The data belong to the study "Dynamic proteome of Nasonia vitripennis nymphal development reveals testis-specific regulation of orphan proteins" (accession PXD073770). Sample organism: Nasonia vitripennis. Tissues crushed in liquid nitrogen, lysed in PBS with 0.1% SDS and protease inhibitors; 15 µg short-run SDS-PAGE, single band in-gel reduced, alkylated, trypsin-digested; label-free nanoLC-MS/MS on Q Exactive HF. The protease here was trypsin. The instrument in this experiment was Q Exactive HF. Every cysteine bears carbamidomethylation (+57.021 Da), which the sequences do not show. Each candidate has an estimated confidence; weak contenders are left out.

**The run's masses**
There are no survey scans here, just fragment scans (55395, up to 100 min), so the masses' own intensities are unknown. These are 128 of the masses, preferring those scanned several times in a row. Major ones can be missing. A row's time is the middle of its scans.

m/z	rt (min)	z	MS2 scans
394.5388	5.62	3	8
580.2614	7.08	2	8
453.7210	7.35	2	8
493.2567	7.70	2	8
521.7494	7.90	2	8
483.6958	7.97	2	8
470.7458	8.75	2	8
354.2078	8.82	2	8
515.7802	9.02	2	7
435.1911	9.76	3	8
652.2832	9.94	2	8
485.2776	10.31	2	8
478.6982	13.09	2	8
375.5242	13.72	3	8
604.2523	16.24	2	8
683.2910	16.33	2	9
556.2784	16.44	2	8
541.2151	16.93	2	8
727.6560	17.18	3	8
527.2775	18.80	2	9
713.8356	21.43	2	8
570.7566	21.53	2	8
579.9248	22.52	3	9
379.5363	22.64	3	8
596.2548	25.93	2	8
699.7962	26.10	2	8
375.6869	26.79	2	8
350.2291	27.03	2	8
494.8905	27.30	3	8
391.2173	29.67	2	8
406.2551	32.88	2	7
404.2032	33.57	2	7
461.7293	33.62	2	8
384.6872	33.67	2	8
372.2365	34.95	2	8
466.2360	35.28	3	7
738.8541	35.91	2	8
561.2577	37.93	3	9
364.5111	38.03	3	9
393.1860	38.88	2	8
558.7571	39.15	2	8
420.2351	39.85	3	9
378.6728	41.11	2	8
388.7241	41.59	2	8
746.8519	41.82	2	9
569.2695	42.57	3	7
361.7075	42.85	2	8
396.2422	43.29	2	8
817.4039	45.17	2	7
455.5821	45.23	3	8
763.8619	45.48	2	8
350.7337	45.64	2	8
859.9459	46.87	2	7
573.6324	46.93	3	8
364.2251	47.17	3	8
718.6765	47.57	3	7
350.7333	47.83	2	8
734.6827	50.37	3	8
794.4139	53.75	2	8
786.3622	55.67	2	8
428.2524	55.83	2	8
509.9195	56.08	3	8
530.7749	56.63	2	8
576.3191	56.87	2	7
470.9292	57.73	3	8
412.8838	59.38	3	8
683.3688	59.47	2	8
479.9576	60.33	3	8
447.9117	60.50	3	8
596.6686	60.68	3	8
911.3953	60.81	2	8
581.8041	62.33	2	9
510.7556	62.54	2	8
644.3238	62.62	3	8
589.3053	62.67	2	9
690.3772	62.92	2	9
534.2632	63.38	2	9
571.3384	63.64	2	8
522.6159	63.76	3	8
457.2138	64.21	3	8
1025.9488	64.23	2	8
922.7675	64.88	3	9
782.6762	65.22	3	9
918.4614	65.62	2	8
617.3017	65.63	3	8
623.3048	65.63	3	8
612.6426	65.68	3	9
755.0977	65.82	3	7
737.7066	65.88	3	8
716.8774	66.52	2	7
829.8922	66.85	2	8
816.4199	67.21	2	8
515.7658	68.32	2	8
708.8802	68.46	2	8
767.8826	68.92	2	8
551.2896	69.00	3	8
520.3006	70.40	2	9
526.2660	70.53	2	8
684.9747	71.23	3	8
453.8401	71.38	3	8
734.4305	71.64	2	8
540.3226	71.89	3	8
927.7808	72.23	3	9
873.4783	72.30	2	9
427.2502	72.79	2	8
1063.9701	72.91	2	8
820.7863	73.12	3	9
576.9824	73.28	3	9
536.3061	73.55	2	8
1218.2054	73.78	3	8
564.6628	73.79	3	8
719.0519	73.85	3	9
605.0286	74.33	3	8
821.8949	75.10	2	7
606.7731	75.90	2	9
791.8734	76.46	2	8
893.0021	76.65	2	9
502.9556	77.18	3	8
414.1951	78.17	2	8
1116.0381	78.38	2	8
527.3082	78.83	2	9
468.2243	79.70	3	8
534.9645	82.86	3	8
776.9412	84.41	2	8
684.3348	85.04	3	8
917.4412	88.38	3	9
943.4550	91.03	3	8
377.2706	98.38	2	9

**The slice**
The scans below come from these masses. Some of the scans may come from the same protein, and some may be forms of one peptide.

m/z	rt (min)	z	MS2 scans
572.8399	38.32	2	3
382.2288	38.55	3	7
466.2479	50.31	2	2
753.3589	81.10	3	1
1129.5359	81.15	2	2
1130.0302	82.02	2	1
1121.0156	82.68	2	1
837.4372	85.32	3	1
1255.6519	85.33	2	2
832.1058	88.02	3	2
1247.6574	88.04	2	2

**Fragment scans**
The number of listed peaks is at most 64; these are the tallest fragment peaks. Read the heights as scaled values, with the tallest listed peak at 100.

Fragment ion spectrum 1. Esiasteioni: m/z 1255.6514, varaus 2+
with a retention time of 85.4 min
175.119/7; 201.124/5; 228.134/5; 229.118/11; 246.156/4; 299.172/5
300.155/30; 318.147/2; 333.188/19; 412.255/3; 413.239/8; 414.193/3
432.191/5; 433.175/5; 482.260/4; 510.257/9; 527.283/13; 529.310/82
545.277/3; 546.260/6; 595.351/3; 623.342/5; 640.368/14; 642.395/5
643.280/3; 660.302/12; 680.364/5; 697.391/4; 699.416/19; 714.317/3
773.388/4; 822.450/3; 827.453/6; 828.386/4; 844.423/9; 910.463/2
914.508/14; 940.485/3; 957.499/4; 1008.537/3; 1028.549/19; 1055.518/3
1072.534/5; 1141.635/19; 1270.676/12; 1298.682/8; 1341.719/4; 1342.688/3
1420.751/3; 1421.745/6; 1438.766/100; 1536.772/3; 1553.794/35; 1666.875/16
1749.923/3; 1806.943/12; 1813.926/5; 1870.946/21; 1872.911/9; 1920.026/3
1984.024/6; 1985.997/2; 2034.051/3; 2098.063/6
Peak identities: 175.119 = y1, 246.156 = y2, 333.188 = y3, 529.310 = y5, 642.395 = y6, 699.416 = y7, 914.508 = y9, 1028.549 = y10, 1141.635 = y11, 1270.676 = y12, 1341.719 = y13, 1438.766 = y14, 1553.794 = y15, 1666.875 = y16, 1813.926 = y17, 1870.946 = y18, 1984.024 = y19, 2098.063 = y20, 229.118 = b2, 300.155 = b3, 413.239 = b4, 527.283 = b5, 640.368 = b6, 697.391 = b7, 844.423 = b8, 957.499 = b9, 1072.534 = b10, 1420.751 = y14-H2O, 1421.745 = y14-NH3, 1536.772 = y15-NH3, 1749.923 = y17-CH4SO, 1806.943 = y18-CH4SO, 1920.026 = y19-CH4SO, 2034.051 = y20-CH4SO, 510.257 = b5-NH3, 623.342 = b6-NH3, 680.364 = b7-NH3, 940.485 = b9-NH3, 1008.537 = b10-CH4SO, 1055.518 = b10-NH3, 201.124 = a2, 228.134 = internal IN, 299.172 = internal AIN, 318.147 = internal LGM(+15.99), 412.255 = internal LAIN, 432.191 = internal NLGM(+15.99), 433.175 = internal GM(+15.99)LD
Top candidate: DLAINLGM(+15.99)LDPAELNSQGLPVSAR
Assignment confidence: 0.99
Competing matches: none
Source protein: 1-Cys peroxiredoxin (100117827, A0A7M7H1T5)

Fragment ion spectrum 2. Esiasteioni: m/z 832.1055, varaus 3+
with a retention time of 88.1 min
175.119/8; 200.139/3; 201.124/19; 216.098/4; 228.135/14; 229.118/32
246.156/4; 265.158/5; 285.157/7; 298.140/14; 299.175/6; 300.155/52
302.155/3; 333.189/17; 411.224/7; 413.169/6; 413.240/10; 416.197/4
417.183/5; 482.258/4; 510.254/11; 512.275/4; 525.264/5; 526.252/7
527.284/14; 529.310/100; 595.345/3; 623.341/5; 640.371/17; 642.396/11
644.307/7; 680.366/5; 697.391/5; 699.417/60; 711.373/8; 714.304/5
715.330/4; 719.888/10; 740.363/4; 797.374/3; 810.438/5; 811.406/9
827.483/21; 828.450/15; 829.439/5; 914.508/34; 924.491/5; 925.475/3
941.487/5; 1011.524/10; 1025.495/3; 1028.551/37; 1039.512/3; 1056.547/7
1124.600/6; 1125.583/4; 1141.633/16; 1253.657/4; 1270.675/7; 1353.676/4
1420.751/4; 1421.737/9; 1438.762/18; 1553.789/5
Compared with scan 1, this peptide measures about 15.99 Da lighter. Recurring here: that scan's y6, y7, y9, y10, y11, y12, y14 and y15. Shifted by that mass: that scan's b10 to 1056.547.
Peak identities: 175.119 = y1, 246.156 = y2, 333.189 = y3, 529.310 = y5, 265.158 = y5 2+, 642.396 = y6, 699.417 = y7, 827.483 = y8, 914.508 = y9, 1028.551 = y10, 1141.633 = y11, 1270.675 = y12, 1438.762 = y14, 719.888 = y14 2+, 1553.789 = y15, 229.118 = b2, 300.155 = b3, 413.240 = b4, 527.284 = b5, 640.371 = b6, 697.391 = b7, 1056.547 = b10, 1353.676 = b13, 1011.524 = y10-NH3, 1124.600 = y11-NH3, 1253.657 = y12-NH3, 1420.751 = y14-H2O, 1421.737 = y14-NH3, 711.373 = y14-NH3 2+, 510.254 = b5-NH3, 623.341 = b6-NH3, 680.366 = b7-NH3, 811.406 = b8-NH3, 924.491 = b9-NH3, 1039.512 = b10-NH3, 201.124 = a2, 200.139 = internal IN-CO, 216.098 = internal SQ, 228.135 = internal IN, 285.157 = internal NLG, 298.140 = internal PAE, 299.175 = internal AIN, 302.155 = internal LGM, 411.224 = internal PAEL, 413.169 = internal DPAE, 416.197 = internal NLGM, 417.183 = internal GMLD, 525.264 = internal PAELN
Top candidate: DLAINLGMLDPAELNSQGLPVSAR
Assignment confidence: 0.99
Competing matches: none
Source protein: 1-Cys peroxiredoxin (100117827, A0A7M7H1T5)

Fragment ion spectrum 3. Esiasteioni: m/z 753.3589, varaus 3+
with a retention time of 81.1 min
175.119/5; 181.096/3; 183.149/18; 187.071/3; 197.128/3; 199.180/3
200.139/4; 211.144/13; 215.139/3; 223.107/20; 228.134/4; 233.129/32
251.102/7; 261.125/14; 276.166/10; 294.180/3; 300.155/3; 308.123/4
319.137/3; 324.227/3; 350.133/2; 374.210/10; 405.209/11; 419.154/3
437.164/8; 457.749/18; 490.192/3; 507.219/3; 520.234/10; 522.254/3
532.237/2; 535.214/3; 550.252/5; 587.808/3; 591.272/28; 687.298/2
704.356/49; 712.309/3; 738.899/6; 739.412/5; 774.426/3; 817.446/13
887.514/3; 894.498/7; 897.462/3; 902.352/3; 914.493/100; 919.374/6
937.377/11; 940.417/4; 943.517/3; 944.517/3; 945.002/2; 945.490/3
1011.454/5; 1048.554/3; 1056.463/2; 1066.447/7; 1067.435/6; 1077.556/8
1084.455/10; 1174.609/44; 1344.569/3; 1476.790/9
Peak identities: 175.119 = y1, 276.166 = y2, 405.209 = y3, 520.234 = y4, 591.272 = y5, 704.356 = y6, 817.446 = y7, 914.493 = y8, 457.749 = y8 2+, 1077.556 = y9, 1174.609 = y10, 587.808 = y10 2+, 251.102 = b2, 308.123 = b3, 437.164 = b4, 550.252 = b5, 1084.455 = b10, 1344.569 = b12, 897.462 = y8-NH3, 419.154 = b4-H2O, 532.237 = b5-H2O, 919.374 = b9-H2O, 1066.447 = b10-H2O, 1067.435 = b10-NH3, 223.107 = a2, 522.254 = a5, 1056.463 = a10, 183.149 = internal PI-CO, 187.071 = internal GE, 211.144 = internal PI, 233.129 = internal PY-CO, 261.125 = internal PY, 300.155 = internal GEI, 319.137 = internal NGF, 324.227 = internal PII, 350.133 = internal YGE, 374.210 = internal YPI
Top candidate: SYGEISENGFPYPIIADETR
Assignment confidence: 0.99
Competing matches: none
Source protein: 1-Cys peroxiredoxin (100117827, A0A7M7H1T5)

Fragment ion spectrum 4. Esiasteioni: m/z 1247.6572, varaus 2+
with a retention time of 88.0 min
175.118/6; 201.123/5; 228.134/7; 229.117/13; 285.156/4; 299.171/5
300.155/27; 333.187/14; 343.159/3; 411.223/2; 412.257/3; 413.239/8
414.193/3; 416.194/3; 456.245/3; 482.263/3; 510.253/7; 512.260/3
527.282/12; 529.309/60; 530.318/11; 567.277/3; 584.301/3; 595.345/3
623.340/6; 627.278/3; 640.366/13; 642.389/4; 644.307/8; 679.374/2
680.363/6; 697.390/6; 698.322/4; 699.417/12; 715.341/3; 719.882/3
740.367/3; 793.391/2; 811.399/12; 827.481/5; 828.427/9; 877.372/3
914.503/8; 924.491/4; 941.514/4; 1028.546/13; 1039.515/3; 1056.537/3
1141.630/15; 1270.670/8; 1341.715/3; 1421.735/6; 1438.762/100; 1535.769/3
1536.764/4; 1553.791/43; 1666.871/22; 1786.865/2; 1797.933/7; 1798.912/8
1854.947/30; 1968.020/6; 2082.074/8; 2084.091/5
Same neutral mass as scan 2, in a different charge state and at about the same time. The peaks in common include that scan's y7, y9, y10, y11, y12, y14, y14 2+ and y15.
Peak identities: 175.118 = y1, 333.187 = y3, 529.309 = y5, 642.389 = y6, 699.417 = y7, 914.503 = y9, 1028.546 = y10, 1141.630 = y11, 1270.670 = y12, 1341.715 = y13, 1438.762 = y14, 719.882 = y14 2+, 1553.791 = y15, 1666.871 = y16, 1854.947 = y18, 1968.020 = y19, 2082.074 = y20, 229.117 = b2, 300.155 = b3, 413.239 = b4, 527.282 = b5, 640.366 = b6, 697.390 = b7, 828.427 = b8, 941.514 = b9, 1056.537 = b10, 1421.735 = y14-NH3, 1535.769 = y15-H2O, 1536.764 = y15-NH3, 510.253 = b5-NH3, 623.340 = b6-NH3, 679.374 = b7-H2O, 680.363 = b7-NH3, 811.399 = b8-NH3, 924.491 = b9-NH3, 1039.515 = b10-NH3, 201.123 = a2, 228.134 = internal IN, 285.156 = internal NLG, 299.171 = internal AIN, 411.223 = internal PAEL, 412.257 = internal LAIN, 416.194 = internal NLGM
Top candidate: DLAINLGMLDPAELNSQGLPVSAR
Assignment confidence: 0.99
Competing matches: none
Source protein: 1-Cys peroxiredoxin (100117827, A0A7M7H1T5)

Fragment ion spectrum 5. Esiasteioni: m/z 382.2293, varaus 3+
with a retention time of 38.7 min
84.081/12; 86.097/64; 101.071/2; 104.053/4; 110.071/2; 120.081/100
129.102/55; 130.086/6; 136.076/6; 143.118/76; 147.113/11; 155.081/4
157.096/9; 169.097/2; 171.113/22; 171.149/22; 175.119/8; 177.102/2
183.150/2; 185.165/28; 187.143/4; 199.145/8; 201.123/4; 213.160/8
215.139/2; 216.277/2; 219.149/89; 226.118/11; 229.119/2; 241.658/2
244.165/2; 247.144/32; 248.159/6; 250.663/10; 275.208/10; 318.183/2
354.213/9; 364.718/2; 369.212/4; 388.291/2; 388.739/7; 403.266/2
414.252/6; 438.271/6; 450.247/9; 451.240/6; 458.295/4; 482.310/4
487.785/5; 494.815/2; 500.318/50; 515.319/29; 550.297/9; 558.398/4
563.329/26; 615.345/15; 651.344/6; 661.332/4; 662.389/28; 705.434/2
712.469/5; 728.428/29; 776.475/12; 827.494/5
Peak identities: 147.113 = y1, 275.208 = y2, 403.266 = y3, 500.318 = y4, 250.663 = y4 2+, 615.345 = y5, 728.428 = y6, 364.718 = y6 2+, 827.494 = y7, 414.252 = y7 2+, 487.785 = y8 2+, 171.113 = b2, 318.183 = b3, 129.102 = y1-H2O, 130.086 = y1-NH3, 482.310 = y4-H2O, 143.118 = a2, 185.165 = internal VI-CO, 201.123 = internal ID-CO, 213.160 = internal VI, 219.149 = internal VF-CO, 226.118 = internal PQ, 229.119 = internal ID, 247.144 = internal VF, 354.213 = internal PQK, 84.081 = Imm-K-NH3, 86.097 = Imm-L/I, 101.071 = Imm-Q, 120.081 = Imm-F
Top candidate: AVFVIDPQKK
Assignment confidence: 0.99
Competing matches: none
Source protein: 1-Cys peroxiredoxin (100117827, A0A7M7H1T5)

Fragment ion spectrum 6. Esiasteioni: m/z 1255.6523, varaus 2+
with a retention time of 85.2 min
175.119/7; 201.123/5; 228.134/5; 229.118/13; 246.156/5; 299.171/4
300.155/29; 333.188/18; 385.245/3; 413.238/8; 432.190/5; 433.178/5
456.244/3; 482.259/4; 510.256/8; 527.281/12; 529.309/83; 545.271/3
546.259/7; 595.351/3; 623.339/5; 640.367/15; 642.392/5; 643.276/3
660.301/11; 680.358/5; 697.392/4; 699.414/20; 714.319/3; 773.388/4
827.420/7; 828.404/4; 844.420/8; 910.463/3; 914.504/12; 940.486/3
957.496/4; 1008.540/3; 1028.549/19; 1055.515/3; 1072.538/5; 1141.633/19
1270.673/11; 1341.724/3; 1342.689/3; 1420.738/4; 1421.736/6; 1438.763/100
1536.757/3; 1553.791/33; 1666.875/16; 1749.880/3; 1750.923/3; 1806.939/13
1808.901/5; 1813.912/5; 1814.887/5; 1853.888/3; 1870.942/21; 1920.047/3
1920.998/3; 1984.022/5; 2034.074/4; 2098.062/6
The same precursor as scan 1 and at about the same time. Shared peaks include that scan's y12, y14, y15, y16, y17, y18, y19 and y20.
Peak identities: 175.119 = y1, 246.156 = y2, 333.188 = y3, 529.309 = y5, 642.392 = y6, 699.414 = y7, 914.504 = y9, 1028.549 = y10, 1141.633 = y11, 1270.673 = y12, 1438.763 = y14, 1553.791 = y15, 1666.875 = y16, 1813.912 = y17, 1870.942 = y18, 1984.022 = y19, 2098.062 = y20, 229.118 = b2, 300.155 = b3, 413.238 = b4, 527.281 = b5, 640.367 = b6, 697.392 = b7, 844.420 = b8, 1072.538 = b10, 1421.736 = y14-NH3, 1536.757 = y15-NH3, 1806.939 = y18-CH4SO, 1853.888 = y18-NH3, 510.256 = b5-NH3, 623.339 = b6-NH3, 680.358 = b7-NH3, 940.486 = b9-NH3, 1008.540 = b10-CH4SO, 1055.515 = b10-NH3, 201.123 = a2, 385.245 = a4, 228.134 = internal IN, 299.171 = internal AIN, 432.190 = internal NLGM(+15.99), 433.178 = internal GM(+15.99)LD
Top candidate: DLAINLGM(+15.99)LDPAELNSQGLPVSAR
Assignment confidence: 0.99
Competing matches: none
Source protein: 1-Cys peroxiredoxin (100117827, A0A7M7H1T5)

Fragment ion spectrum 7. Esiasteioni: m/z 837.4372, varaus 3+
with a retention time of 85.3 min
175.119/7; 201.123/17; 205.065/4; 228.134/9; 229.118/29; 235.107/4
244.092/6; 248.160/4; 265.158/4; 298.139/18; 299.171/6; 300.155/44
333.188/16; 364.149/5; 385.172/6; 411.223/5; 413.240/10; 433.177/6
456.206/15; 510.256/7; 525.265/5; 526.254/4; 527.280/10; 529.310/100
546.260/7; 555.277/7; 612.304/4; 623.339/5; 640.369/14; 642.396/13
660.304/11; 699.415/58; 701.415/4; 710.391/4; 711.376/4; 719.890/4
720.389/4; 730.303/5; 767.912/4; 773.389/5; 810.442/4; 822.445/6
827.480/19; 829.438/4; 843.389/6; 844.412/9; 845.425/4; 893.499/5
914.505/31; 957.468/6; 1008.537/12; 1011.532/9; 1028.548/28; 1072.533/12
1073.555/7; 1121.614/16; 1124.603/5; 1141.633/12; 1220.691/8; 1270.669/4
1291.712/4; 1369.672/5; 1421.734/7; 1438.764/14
Same neutral mass as scan 6, at another charge and at about the same time. The peaks in common include scan 6's y5, y6, y7, y9, y10, y11, y12 and y14.
Peak identities: 175.119 = y1, 333.188 = y3, 529.310 = y5, 265.158 = y5 2+, 642.396 = y6, 699.415 = y7, 827.480 = y8, 914.505 = y9, 1028.548 = y10, 1141.633 = y11, 1270.669 = y12, 1438.764 = y14, 719.890 = y14 2+, 229.118 = b2, 300.155 = b3, 413.240 = b4, 527.280 = b5, 640.369 = b6, 1072.533 = b10, 1369.672 = b13, 810.442 = y8-NH3, 1124.603 = y11-NH3, 1421.734 = y14-NH3, 711.376 = y14-NH3 2+, 510.256 = b5-NH3, 623.339 = b6-NH3, 1008.537 = b10-CH4SO, 201.123 = a2, 205.065 = internal GM(+15.99), 228.134 = internal IN, 298.139 = internal PAE, 299.171 = internal AIN, 411.223 = internal PAEL, 433.177 = internal GM(+15.99)LD, 525.265 = internal PAELN, 720.389 = y14 2+ 13C
Top candidate: DLAINLGM(+15.99)LDPAELNSQGLPVSAR
Assignment confidence: 0.99
Competing matches: none
Source protein: 1-Cys peroxiredoxin (100117827, A0A7M7H1T5)

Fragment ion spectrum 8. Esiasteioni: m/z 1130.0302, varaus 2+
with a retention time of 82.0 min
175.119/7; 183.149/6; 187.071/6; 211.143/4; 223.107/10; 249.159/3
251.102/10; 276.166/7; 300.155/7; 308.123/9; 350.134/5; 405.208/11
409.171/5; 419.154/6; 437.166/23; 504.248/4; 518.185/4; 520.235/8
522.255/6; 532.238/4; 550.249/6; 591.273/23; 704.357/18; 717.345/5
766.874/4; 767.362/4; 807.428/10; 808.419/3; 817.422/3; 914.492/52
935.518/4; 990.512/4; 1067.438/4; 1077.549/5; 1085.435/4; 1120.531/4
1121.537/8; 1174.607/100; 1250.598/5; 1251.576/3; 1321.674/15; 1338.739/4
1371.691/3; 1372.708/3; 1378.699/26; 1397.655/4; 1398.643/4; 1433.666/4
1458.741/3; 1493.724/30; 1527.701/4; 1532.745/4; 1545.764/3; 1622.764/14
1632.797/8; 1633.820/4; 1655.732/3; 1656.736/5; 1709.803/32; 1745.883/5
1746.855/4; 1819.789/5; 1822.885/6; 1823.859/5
Against scan 3, the neutral mass is about 0.99 Da heavier. Shared peaks include scan 3's y2, y3, y4, y5, y6, y8, y9 and y10. Shifted by that mass: scan 3's b10 to 1085.435.
Peak identities: 175.119 = y1, 276.166 = y2, 405.208 = y3, 520.235 = y4, 591.273 = y5, 704.357 = y6, 914.492 = y8, 1077.549 = y9, 1174.607 = y10, 1321.674 = y11, 1378.699 = y12, 1493.724 = y13, 1622.764 = y14, 1709.803 = y15, 1822.885 = y16, 251.102 = b2, 308.123 = b3, 437.166 = b4, 550.249 = b5, 1085.435 = b10, 419.154 = b4-H2O, 532.238 = b5-H2O, 1067.438 = b10-H2O, 223.107 = a2, 409.171 = a4, 522.255 = a5, 183.149 = internal PI-CO, 187.071 = internal GE, 211.143 = internal PI, 300.155 = internal GEI, 350.134 = internal YGE
Top candidate: SYGEISEN(+0.98)GFPYPIIADETR
Assignment confidence: 0.99
Competing matches: none
Source protein: 1-Cys peroxiredoxin (100117827, A0A7M7H1T5)

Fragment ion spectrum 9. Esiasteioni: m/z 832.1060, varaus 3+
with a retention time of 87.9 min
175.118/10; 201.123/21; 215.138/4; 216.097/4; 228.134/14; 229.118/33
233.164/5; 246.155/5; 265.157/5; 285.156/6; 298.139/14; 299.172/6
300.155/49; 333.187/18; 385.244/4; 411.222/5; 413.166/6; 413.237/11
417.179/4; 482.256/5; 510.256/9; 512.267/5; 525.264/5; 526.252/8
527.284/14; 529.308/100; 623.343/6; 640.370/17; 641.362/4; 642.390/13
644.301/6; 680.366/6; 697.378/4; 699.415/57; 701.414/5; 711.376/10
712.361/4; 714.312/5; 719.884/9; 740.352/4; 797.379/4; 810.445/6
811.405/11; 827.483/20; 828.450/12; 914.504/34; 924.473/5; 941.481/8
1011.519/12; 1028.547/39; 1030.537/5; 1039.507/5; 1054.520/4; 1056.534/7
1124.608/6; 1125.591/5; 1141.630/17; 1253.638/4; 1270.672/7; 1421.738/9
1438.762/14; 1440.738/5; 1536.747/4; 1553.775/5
The same precursor as scan 2 and at about the same time. Recurring here: scan 2's y7, y9, y10, y11, y12, y14, y14 2+ and y15.
Peak identities: 175.118 = y1, 246.155 = y2, 333.187 = y3, 529.308 = y5, 265.157 = y5 2+, 642.390 = y6, 699.415 = y7, 914.504 = y9, 1028.547 = y10, 1141.630 = y11, 1270.672 = y12, 1438.762 = y14, 719.884 = y14 2+, 1553.775 = y15, 229.118 = b2, 300.155 = b3, 413.237 = b4, 527.284 = b5, 640.370 = b6, 1056.534 = b10, 810.445 = y8-NH3, 1011.519 = y10-NH3, 1124.608 = y11-NH3, 1253.638 = y12-NH3, 1421.738 = y14-NH3, 711.376 = y14-NH3 2+, 1536.747 = y15-NH3, 510.256 = b5-NH3, 623.343 = b6-NH3, 680.366 = b7-NH3, 811.405 = b8-NH3, 1039.507 = b10-NH3, 201.123 = a2, 385.244 = a4, 216.097 = internal SQ, 228.134 = internal IN, 285.156 = internal NLG, 298.139 = internal PAE, 299.172 = internal AIN, 411.222 = internal PAEL, 413.166 = internal DPAE, 417.179 = internal GMLD, 525.264 = internal PAELN
Top candidate: DLAINLGMLDPAELNSQGLPVSAR
Assignment confidence: 0.99
Competing matches: none
Source protein: 1-Cys peroxiredoxin (100117827, A0A7M7H1T5)

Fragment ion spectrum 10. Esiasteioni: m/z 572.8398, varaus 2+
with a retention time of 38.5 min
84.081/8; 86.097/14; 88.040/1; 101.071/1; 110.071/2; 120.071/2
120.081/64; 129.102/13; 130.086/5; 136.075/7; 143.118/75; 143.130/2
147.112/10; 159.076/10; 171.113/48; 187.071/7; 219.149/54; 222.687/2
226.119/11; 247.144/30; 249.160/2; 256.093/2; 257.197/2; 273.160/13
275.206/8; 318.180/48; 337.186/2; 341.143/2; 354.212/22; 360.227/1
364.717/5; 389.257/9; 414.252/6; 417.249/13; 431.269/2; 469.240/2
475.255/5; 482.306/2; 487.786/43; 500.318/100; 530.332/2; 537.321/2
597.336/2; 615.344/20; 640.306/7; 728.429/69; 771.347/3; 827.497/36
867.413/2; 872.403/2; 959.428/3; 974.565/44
Same neutral mass as scan 5, in a different charge state and at about the same time. Shared peaks include that scan's y2, y4, y5, y6, y6 2+, y7, y7 2+ and y8 2+.
Peak identities: 147.112 = y1, 275.206 = y2, 500.318 = y4, 615.344 = y5, 728.429 = y6, 364.717 = y6 2+, 827.497 = y7, 414.252 = y7 2+, 974.565 = y8, 487.786 = y8 2+, 537.321 = y9 2+, 171.113 = b2, 318.180 = b3, 417.249 = b4, 530.332 = b5, 129.102 = y1-H2O, 130.086 = y1-NH3, 257.197 = y2-H2O, 482.306 = y4-H2O, 597.336 = y5-H2O, 143.118 = a2, 389.257 = a4, 219.149 = internal VF-CO, 226.119 = internal PQ, 247.144 = internal VF, 341.143 = internal DPQ, 354.212 = internal PQK, 360.227 = internal FVI, 469.240 = internal DPQK, 475.255 = internal FVID, 84.081 = Imm-K-NH3, 86.097 = Imm-L/I, 88.040 = Imm-D, 101.071 = Imm-Q, 120.081 = Imm-F
Top candidate: AVFVIDPQKK
Assignment confidence: 0.99
Competing matches: none
Source protein: 1-Cys peroxiredoxin (100117827, A0A7M7H1T5)

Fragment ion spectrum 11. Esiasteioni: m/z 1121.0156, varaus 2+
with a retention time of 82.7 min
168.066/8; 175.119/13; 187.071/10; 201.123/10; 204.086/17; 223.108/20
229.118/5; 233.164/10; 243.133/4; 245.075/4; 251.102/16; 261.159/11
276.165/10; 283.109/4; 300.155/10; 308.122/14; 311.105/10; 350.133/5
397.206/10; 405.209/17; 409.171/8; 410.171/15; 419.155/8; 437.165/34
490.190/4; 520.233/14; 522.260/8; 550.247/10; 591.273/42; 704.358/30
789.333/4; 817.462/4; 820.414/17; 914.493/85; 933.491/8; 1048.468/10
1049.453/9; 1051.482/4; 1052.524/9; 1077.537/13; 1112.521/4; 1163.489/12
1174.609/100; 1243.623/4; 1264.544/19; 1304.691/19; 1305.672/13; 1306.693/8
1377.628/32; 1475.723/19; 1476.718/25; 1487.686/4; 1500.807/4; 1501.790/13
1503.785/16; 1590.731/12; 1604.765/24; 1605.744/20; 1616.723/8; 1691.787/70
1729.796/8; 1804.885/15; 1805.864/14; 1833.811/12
Against scan 3, this peptide measures about 17.04 Da lighter. The peaks in common include that scan's y1, y2, y3, y4, y5, y6, y8 and y10.
Peak identities: 175.119 = y1, 276.165 = y2, 405.209 = y3, 520.233 = y4, 591.273 = y5, 704.358 = y6, 914.493 = y8, 1174.609 = y10, 1475.723 = y13, 1604.765 = y14, 1691.787 = y15, 1804.885 = y16, 251.102 = b2, 308.122 = b3, 437.165 = b4, 550.247 = b5, 419.155 = b4-H2O, 223.108 = a2, 409.171 = a4, 1112.521 = p-NH3 2+, 187.071 = internal GE, 201.123 = internal IS, 243.133 = internal EI, 245.075 = internal DE, 300.155 = internal GEI, 350.133 = internal YGE, 1476.718 = y13 13C
Top candidate: SYGEISEN(-17.03)GFPYPIIADETR
Assignment confidence: 0.70
Competing matches: anything else (confidence 0.30)
Source protein: 1-Cys peroxiredoxin (100117827, A0A7M7H1T5), if the peptide is right

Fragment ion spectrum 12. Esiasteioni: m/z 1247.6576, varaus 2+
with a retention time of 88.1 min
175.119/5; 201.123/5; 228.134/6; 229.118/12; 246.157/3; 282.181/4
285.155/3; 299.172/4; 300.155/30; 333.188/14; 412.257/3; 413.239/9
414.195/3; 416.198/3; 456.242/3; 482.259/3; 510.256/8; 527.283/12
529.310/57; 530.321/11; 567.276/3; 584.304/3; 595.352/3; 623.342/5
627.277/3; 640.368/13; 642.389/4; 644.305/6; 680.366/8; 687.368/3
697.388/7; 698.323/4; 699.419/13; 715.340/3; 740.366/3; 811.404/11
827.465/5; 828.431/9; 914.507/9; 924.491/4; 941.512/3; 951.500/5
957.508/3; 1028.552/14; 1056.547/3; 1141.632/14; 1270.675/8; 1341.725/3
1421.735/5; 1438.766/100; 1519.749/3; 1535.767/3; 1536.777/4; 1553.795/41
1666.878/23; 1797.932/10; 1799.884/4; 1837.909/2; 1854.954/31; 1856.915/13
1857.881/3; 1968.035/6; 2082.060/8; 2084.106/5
The same precursor as scan 4 and at about the same time. Shared peaks include that scan's y12, y13, y14, y15, y16, y18, y19 and y20.
Peak identities: 175.119 = y1, 246.157 = y2, 333.188 = y3, 529.310 = y5, 642.389 = y6, 699.419 = y7, 827.465 = y8, 914.507 = y9, 1028.552 = y10, 1141.632 = y11, 1270.675 = y12, 1341.725 = y13, 1438.766 = y14, 1553.795 = y15, 1666.878 = y16, 1797.932 = y17, 1854.954 = y18, 1968.035 = y19, 2082.060 = y20, 229.118 = b2, 300.155 = b3, 413.239 = b4, 527.283 = b5, 640.368 = b6, 697.388 = b7, 828.431 = b8, 941.512 = b9, 1056.547 = b10, 1421.735 = y14-NH3, 1535.767 = y15-H2O, 1536.777 = y15-NH3, 1837.909 = y18-NH3, 510.256 = b5-NH3, 623.342 = b6-NH3, 680.366 = b7-NH3, 811.404 = b8-NH3, 924.491 = b9-NH3, 201.123 = a2, 228.134 = internal IN, 285.155 = internal NLG, 299.172 = internal AIN, 412.257 = internal LAIN, 416.198 = internal NLGM
Top candidate: DLAINLGMLDPAELNSQGLPVSAR
Assignment confidence: 0.99
Competing matches: none
Source protein: 1-Cys peroxiredoxin (100117827, A0A7M7H1T5)

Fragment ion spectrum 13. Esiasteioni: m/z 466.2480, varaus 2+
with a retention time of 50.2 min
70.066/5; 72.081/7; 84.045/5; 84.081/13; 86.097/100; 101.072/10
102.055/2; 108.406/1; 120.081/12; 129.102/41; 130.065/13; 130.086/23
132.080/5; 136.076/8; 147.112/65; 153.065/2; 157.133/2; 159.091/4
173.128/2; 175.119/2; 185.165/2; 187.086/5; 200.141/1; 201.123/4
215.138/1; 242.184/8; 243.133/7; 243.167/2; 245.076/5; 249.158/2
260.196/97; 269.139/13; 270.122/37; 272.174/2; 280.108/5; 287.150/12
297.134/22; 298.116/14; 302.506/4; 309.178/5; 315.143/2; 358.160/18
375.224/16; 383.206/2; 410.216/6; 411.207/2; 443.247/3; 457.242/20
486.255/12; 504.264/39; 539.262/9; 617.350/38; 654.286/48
Peak identities: 147.112 = y1, 260.196 = y2, 375.224 = y3, 504.264 = y4, 617.350 = y5, 309.178 = y5 2+, 315.143 = b2, 129.102 = y1-H2O, 130.086 = y1-NH3, 242.184 = y2-H2O, 243.167 = y2-NH3, 486.255 = y4-H2O, 297.134 = b2-H2O, 298.116 = b2-NH3, 410.216 = b3-H2O, 539.262 = b4-H2O, 654.286 = b5-H2O, 101.072 = a1, 287.150 = a2, 457.242 = p-H2O 2+, 215.138 = internal IE-CO, 243.133 = internal IE, 245.076 = internal ED, 358.160 = internal IED, 84.045 = Imm-E-H2O, 84.081 = Imm-K-NH3, 86.097 = Imm-L/I, 102.055 = Imm-E, 159.091 = Imm-W
Top candidate: QWIEDIK
Assignment confidence: 0.99
Competing matches: none
Source protein: 1-Cys peroxiredoxin (100117827, A0A7M7H1T5)

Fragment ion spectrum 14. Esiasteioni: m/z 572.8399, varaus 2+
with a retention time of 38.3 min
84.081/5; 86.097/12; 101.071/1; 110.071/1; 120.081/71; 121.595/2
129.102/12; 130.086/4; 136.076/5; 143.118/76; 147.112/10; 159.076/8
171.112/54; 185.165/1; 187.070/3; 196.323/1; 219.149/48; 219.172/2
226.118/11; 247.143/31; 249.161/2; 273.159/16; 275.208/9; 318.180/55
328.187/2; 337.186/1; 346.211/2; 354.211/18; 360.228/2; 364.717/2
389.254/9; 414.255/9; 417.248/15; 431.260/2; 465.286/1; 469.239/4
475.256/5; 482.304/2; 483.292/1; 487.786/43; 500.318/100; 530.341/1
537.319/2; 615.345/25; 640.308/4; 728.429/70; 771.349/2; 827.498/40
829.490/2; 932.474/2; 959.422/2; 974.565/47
Same precursor as scan 10 and at about the same time. Recurring here: that scan's y5, y6, y6 2+, y7, y7 2+, y8, y8 2+ and y9 2+.
Peak identities: 147.112 = y1, 275.208 = y2, 500.318 = y4, 615.345 = y5, 728.429 = y6, 364.717 = y6 2+, 827.498 = y7, 414.255 = y7 2+, 974.565 = y8, 487.786 = y8 2+, 537.319 = y9 2+, 171.112 = b2, 318.180 = b3, 417.248 = b4, 129.102 = y1-H2O, 130.086 = y1-NH3, 482.304 = y4-H2O, 483.292 = y4-NH3, 143.118 = a2, 389.254 = a4, 219.149 = internal VF-CO, 226.118 = internal PQ, 247.143 = internal VF, 328.187 = internal VID, 346.211 = internal VFV, 354.211 = internal PQK, 360.228 = internal FVI, 469.239 = internal DPQK, 475.256 = internal FVID, 84.081 = Imm-K-NH3, 86.097 = Imm-L/I, 101.071 = Imm-Q, 120.081 = Imm-F
Top candidate: AVFVIDPQKK
Assignment confidence: 0.99
Competing matches: none
Source protein: 1-Cys peroxiredoxin (100117827, A0A7M7H1T5)

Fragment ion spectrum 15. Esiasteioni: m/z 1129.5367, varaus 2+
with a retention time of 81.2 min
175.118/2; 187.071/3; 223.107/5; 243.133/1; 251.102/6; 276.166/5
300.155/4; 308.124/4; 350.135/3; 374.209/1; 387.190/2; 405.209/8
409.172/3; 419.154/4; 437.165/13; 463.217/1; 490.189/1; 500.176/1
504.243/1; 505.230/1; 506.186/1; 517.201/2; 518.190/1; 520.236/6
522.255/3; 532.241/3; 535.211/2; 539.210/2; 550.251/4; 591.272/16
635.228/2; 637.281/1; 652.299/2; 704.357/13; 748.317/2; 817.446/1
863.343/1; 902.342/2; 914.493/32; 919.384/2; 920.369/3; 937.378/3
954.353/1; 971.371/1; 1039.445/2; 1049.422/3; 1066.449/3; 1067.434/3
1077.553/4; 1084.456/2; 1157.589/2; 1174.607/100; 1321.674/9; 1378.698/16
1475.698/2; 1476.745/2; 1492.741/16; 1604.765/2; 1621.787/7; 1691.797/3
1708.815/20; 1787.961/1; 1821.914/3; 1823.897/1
Same neutral mass as scan 3, in a different charge state and at about the same time. Shared peaks include scan 3's y3, y4, y5, y6, y7, y8, y9 and y10.
Peak identities: 175.118 = y1, 276.166 = y2, 405.209 = y3, 520.236 = y4, 591.272 = y5, 704.357 = y6, 817.446 = y7, 914.493 = y8, 1077.553 = y9, 1174.607 = y10, 1321.674 = y11, 1378.698 = y12, 1492.741 = y13, 1621.787 = y14, 1708.815 = y15, 1821.914 = y16, 251.102 = b2, 308.124 = b3, 437.165 = b4, 550.251 = b5, 637.281 = b6, 1084.456 = b10, 1157.589 = y10-NH3, 1604.765 = y14-NH3, 1691.797 = y15-NH3, 419.154 = b4-H2O, 532.241 = b5-H2O, 748.317 = b7-H2O, 863.343 = b8-NH3, 919.384 = b9-H2O, 920.369 = b9-NH3, 1066.449 = b10-H2O, 1067.434 = b10-NH3, 223.107 = a2, 409.172 = a4, 522.255 = a5, 187.071 = internal GE, 243.133 = internal EI, 300.155 = internal GEI, 350.135 = internal YGE, 374.209 = internal YPI, 387.190 = internal GEIS, 463.217 = internal YGEI
Top candidate: SYGEISENGFPYPIIADETR
Assignment confidence: 0.99
Competing matches: none
Source protein: 1-Cys peroxiredoxin (100117827, A0A7M7H1T5)

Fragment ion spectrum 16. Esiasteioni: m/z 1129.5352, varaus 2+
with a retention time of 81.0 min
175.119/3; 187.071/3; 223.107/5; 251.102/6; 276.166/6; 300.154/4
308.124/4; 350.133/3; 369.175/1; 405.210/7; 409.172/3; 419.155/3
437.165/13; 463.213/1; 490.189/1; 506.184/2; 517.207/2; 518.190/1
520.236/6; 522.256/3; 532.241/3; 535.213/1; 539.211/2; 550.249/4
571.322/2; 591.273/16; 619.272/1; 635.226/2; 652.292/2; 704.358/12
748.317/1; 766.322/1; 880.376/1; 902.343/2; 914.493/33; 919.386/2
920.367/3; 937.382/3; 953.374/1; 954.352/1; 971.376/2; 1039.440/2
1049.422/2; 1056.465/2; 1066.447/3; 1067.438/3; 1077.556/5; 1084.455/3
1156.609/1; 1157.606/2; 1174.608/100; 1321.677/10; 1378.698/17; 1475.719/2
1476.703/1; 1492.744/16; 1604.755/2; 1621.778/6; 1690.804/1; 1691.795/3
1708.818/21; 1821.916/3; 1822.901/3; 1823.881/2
The same neutral mass as scan 3, at another charge and at about the same time. Shared peaks include scan 3's y2, y3, y4, y5, y6, y8, y9 and y10.
Peak identities: 175.119 = y1, 276.166 = y2, 405.210 = y3, 520.236 = y4, 591.273 = y5, 704.358 = y6, 914.493 = y8, 1077.556 = y9, 1174.608 = y10, 1321.677 = y11, 1378.698 = y12, 1492.744 = y13, 1621.778 = y14, 1708.818 = y15, 251.102 = b2, 308.124 = b3, 437.165 = b4, 550.249 = b5, 766.322 = b7, 937.382 = b9, 1084.455 = b10, 1156.609 = y10-H2O, 1475.719 = y13-NH3, 1604.755 = y14-NH3, 1690.804 = y15-H2O, 1691.795 = y15-NH3, 419.155 = b4-H2O, 532.241 = b5-H2O, 619.272 = b6-H2O, 748.317 = b7-H2O, 919.386 = b9-H2O, 920.367 = b9-NH3, 1066.447 = b10-H2O, 1067.438 = b10-NH3, 223.107 = a2, 409.172 = a4, 522.256 = a5, 1056.465 = a10, 187.071 = internal GE, 300.154 = internal GEI, 350.133 = internal YGE
Top candidate: SYGEISENGFPYPIIADETR
Assignment confidence: 0.99
Competing matches: none
Source protein: 1-Cys peroxiredoxin (100117827, A0A7M7H1T5)

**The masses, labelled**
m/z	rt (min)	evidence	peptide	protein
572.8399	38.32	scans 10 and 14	AVFVIDPQKK	1-Cys peroxiredoxin (A0A7M7H1T5)
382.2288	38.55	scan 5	AVFVIDPQKK	1-Cys peroxiredoxin (A0A7M7H1T5)
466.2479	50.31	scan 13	QWIEDIK	1-Cys peroxiredoxin (A0A7M7H1T5)
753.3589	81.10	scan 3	SYGEISENGFPYPIIADETR	1-Cys peroxiredoxin (A0A7M7H1T5)
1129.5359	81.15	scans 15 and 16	SYGEISENGFPYPIIADETR	1-Cys peroxiredoxin (A0A7M7H1T5)
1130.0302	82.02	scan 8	SYGEISEN(+0.98)GFPYPIIADETR	1-Cys peroxiredoxin (A0A7M7H1T5)
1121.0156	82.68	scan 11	SYGEISEN(-17.03)GFPYPIIADETR (uncertain)	1-Cys peroxiredoxin (A0A7M7H1T5), if the peptide is right
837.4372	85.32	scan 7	DLAINLGM(+15.99)LDPAELNSQGLPVSAR	1-Cys peroxiredoxin (A0A7M7H1T5)
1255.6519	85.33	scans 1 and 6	DLAINLGM(+15.99)LDPAELNSQGLPVSAR	1-Cys peroxiredoxin (A0A7M7H1T5)
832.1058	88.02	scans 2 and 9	DLAINLGMLDPAELNSQGLPVSAR	1-Cys peroxiredoxin (A0A7M7H1T5)
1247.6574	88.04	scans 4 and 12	DLAINLGMLDPAELNSQGLPVSAR	1-Cys peroxiredoxin (A0A7M7H1T5)

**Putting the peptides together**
- Scans 1, 2, 3, 4, 5, 6, 7, 8, 9, 10, 12, 13, 14, 15 and 16: 4 peptides of 1-Cys peroxiredoxin (100117827, A0A7M7H1T5). These scans cover residues 78-138 of its 223 residues. Scan 11 may belong here too.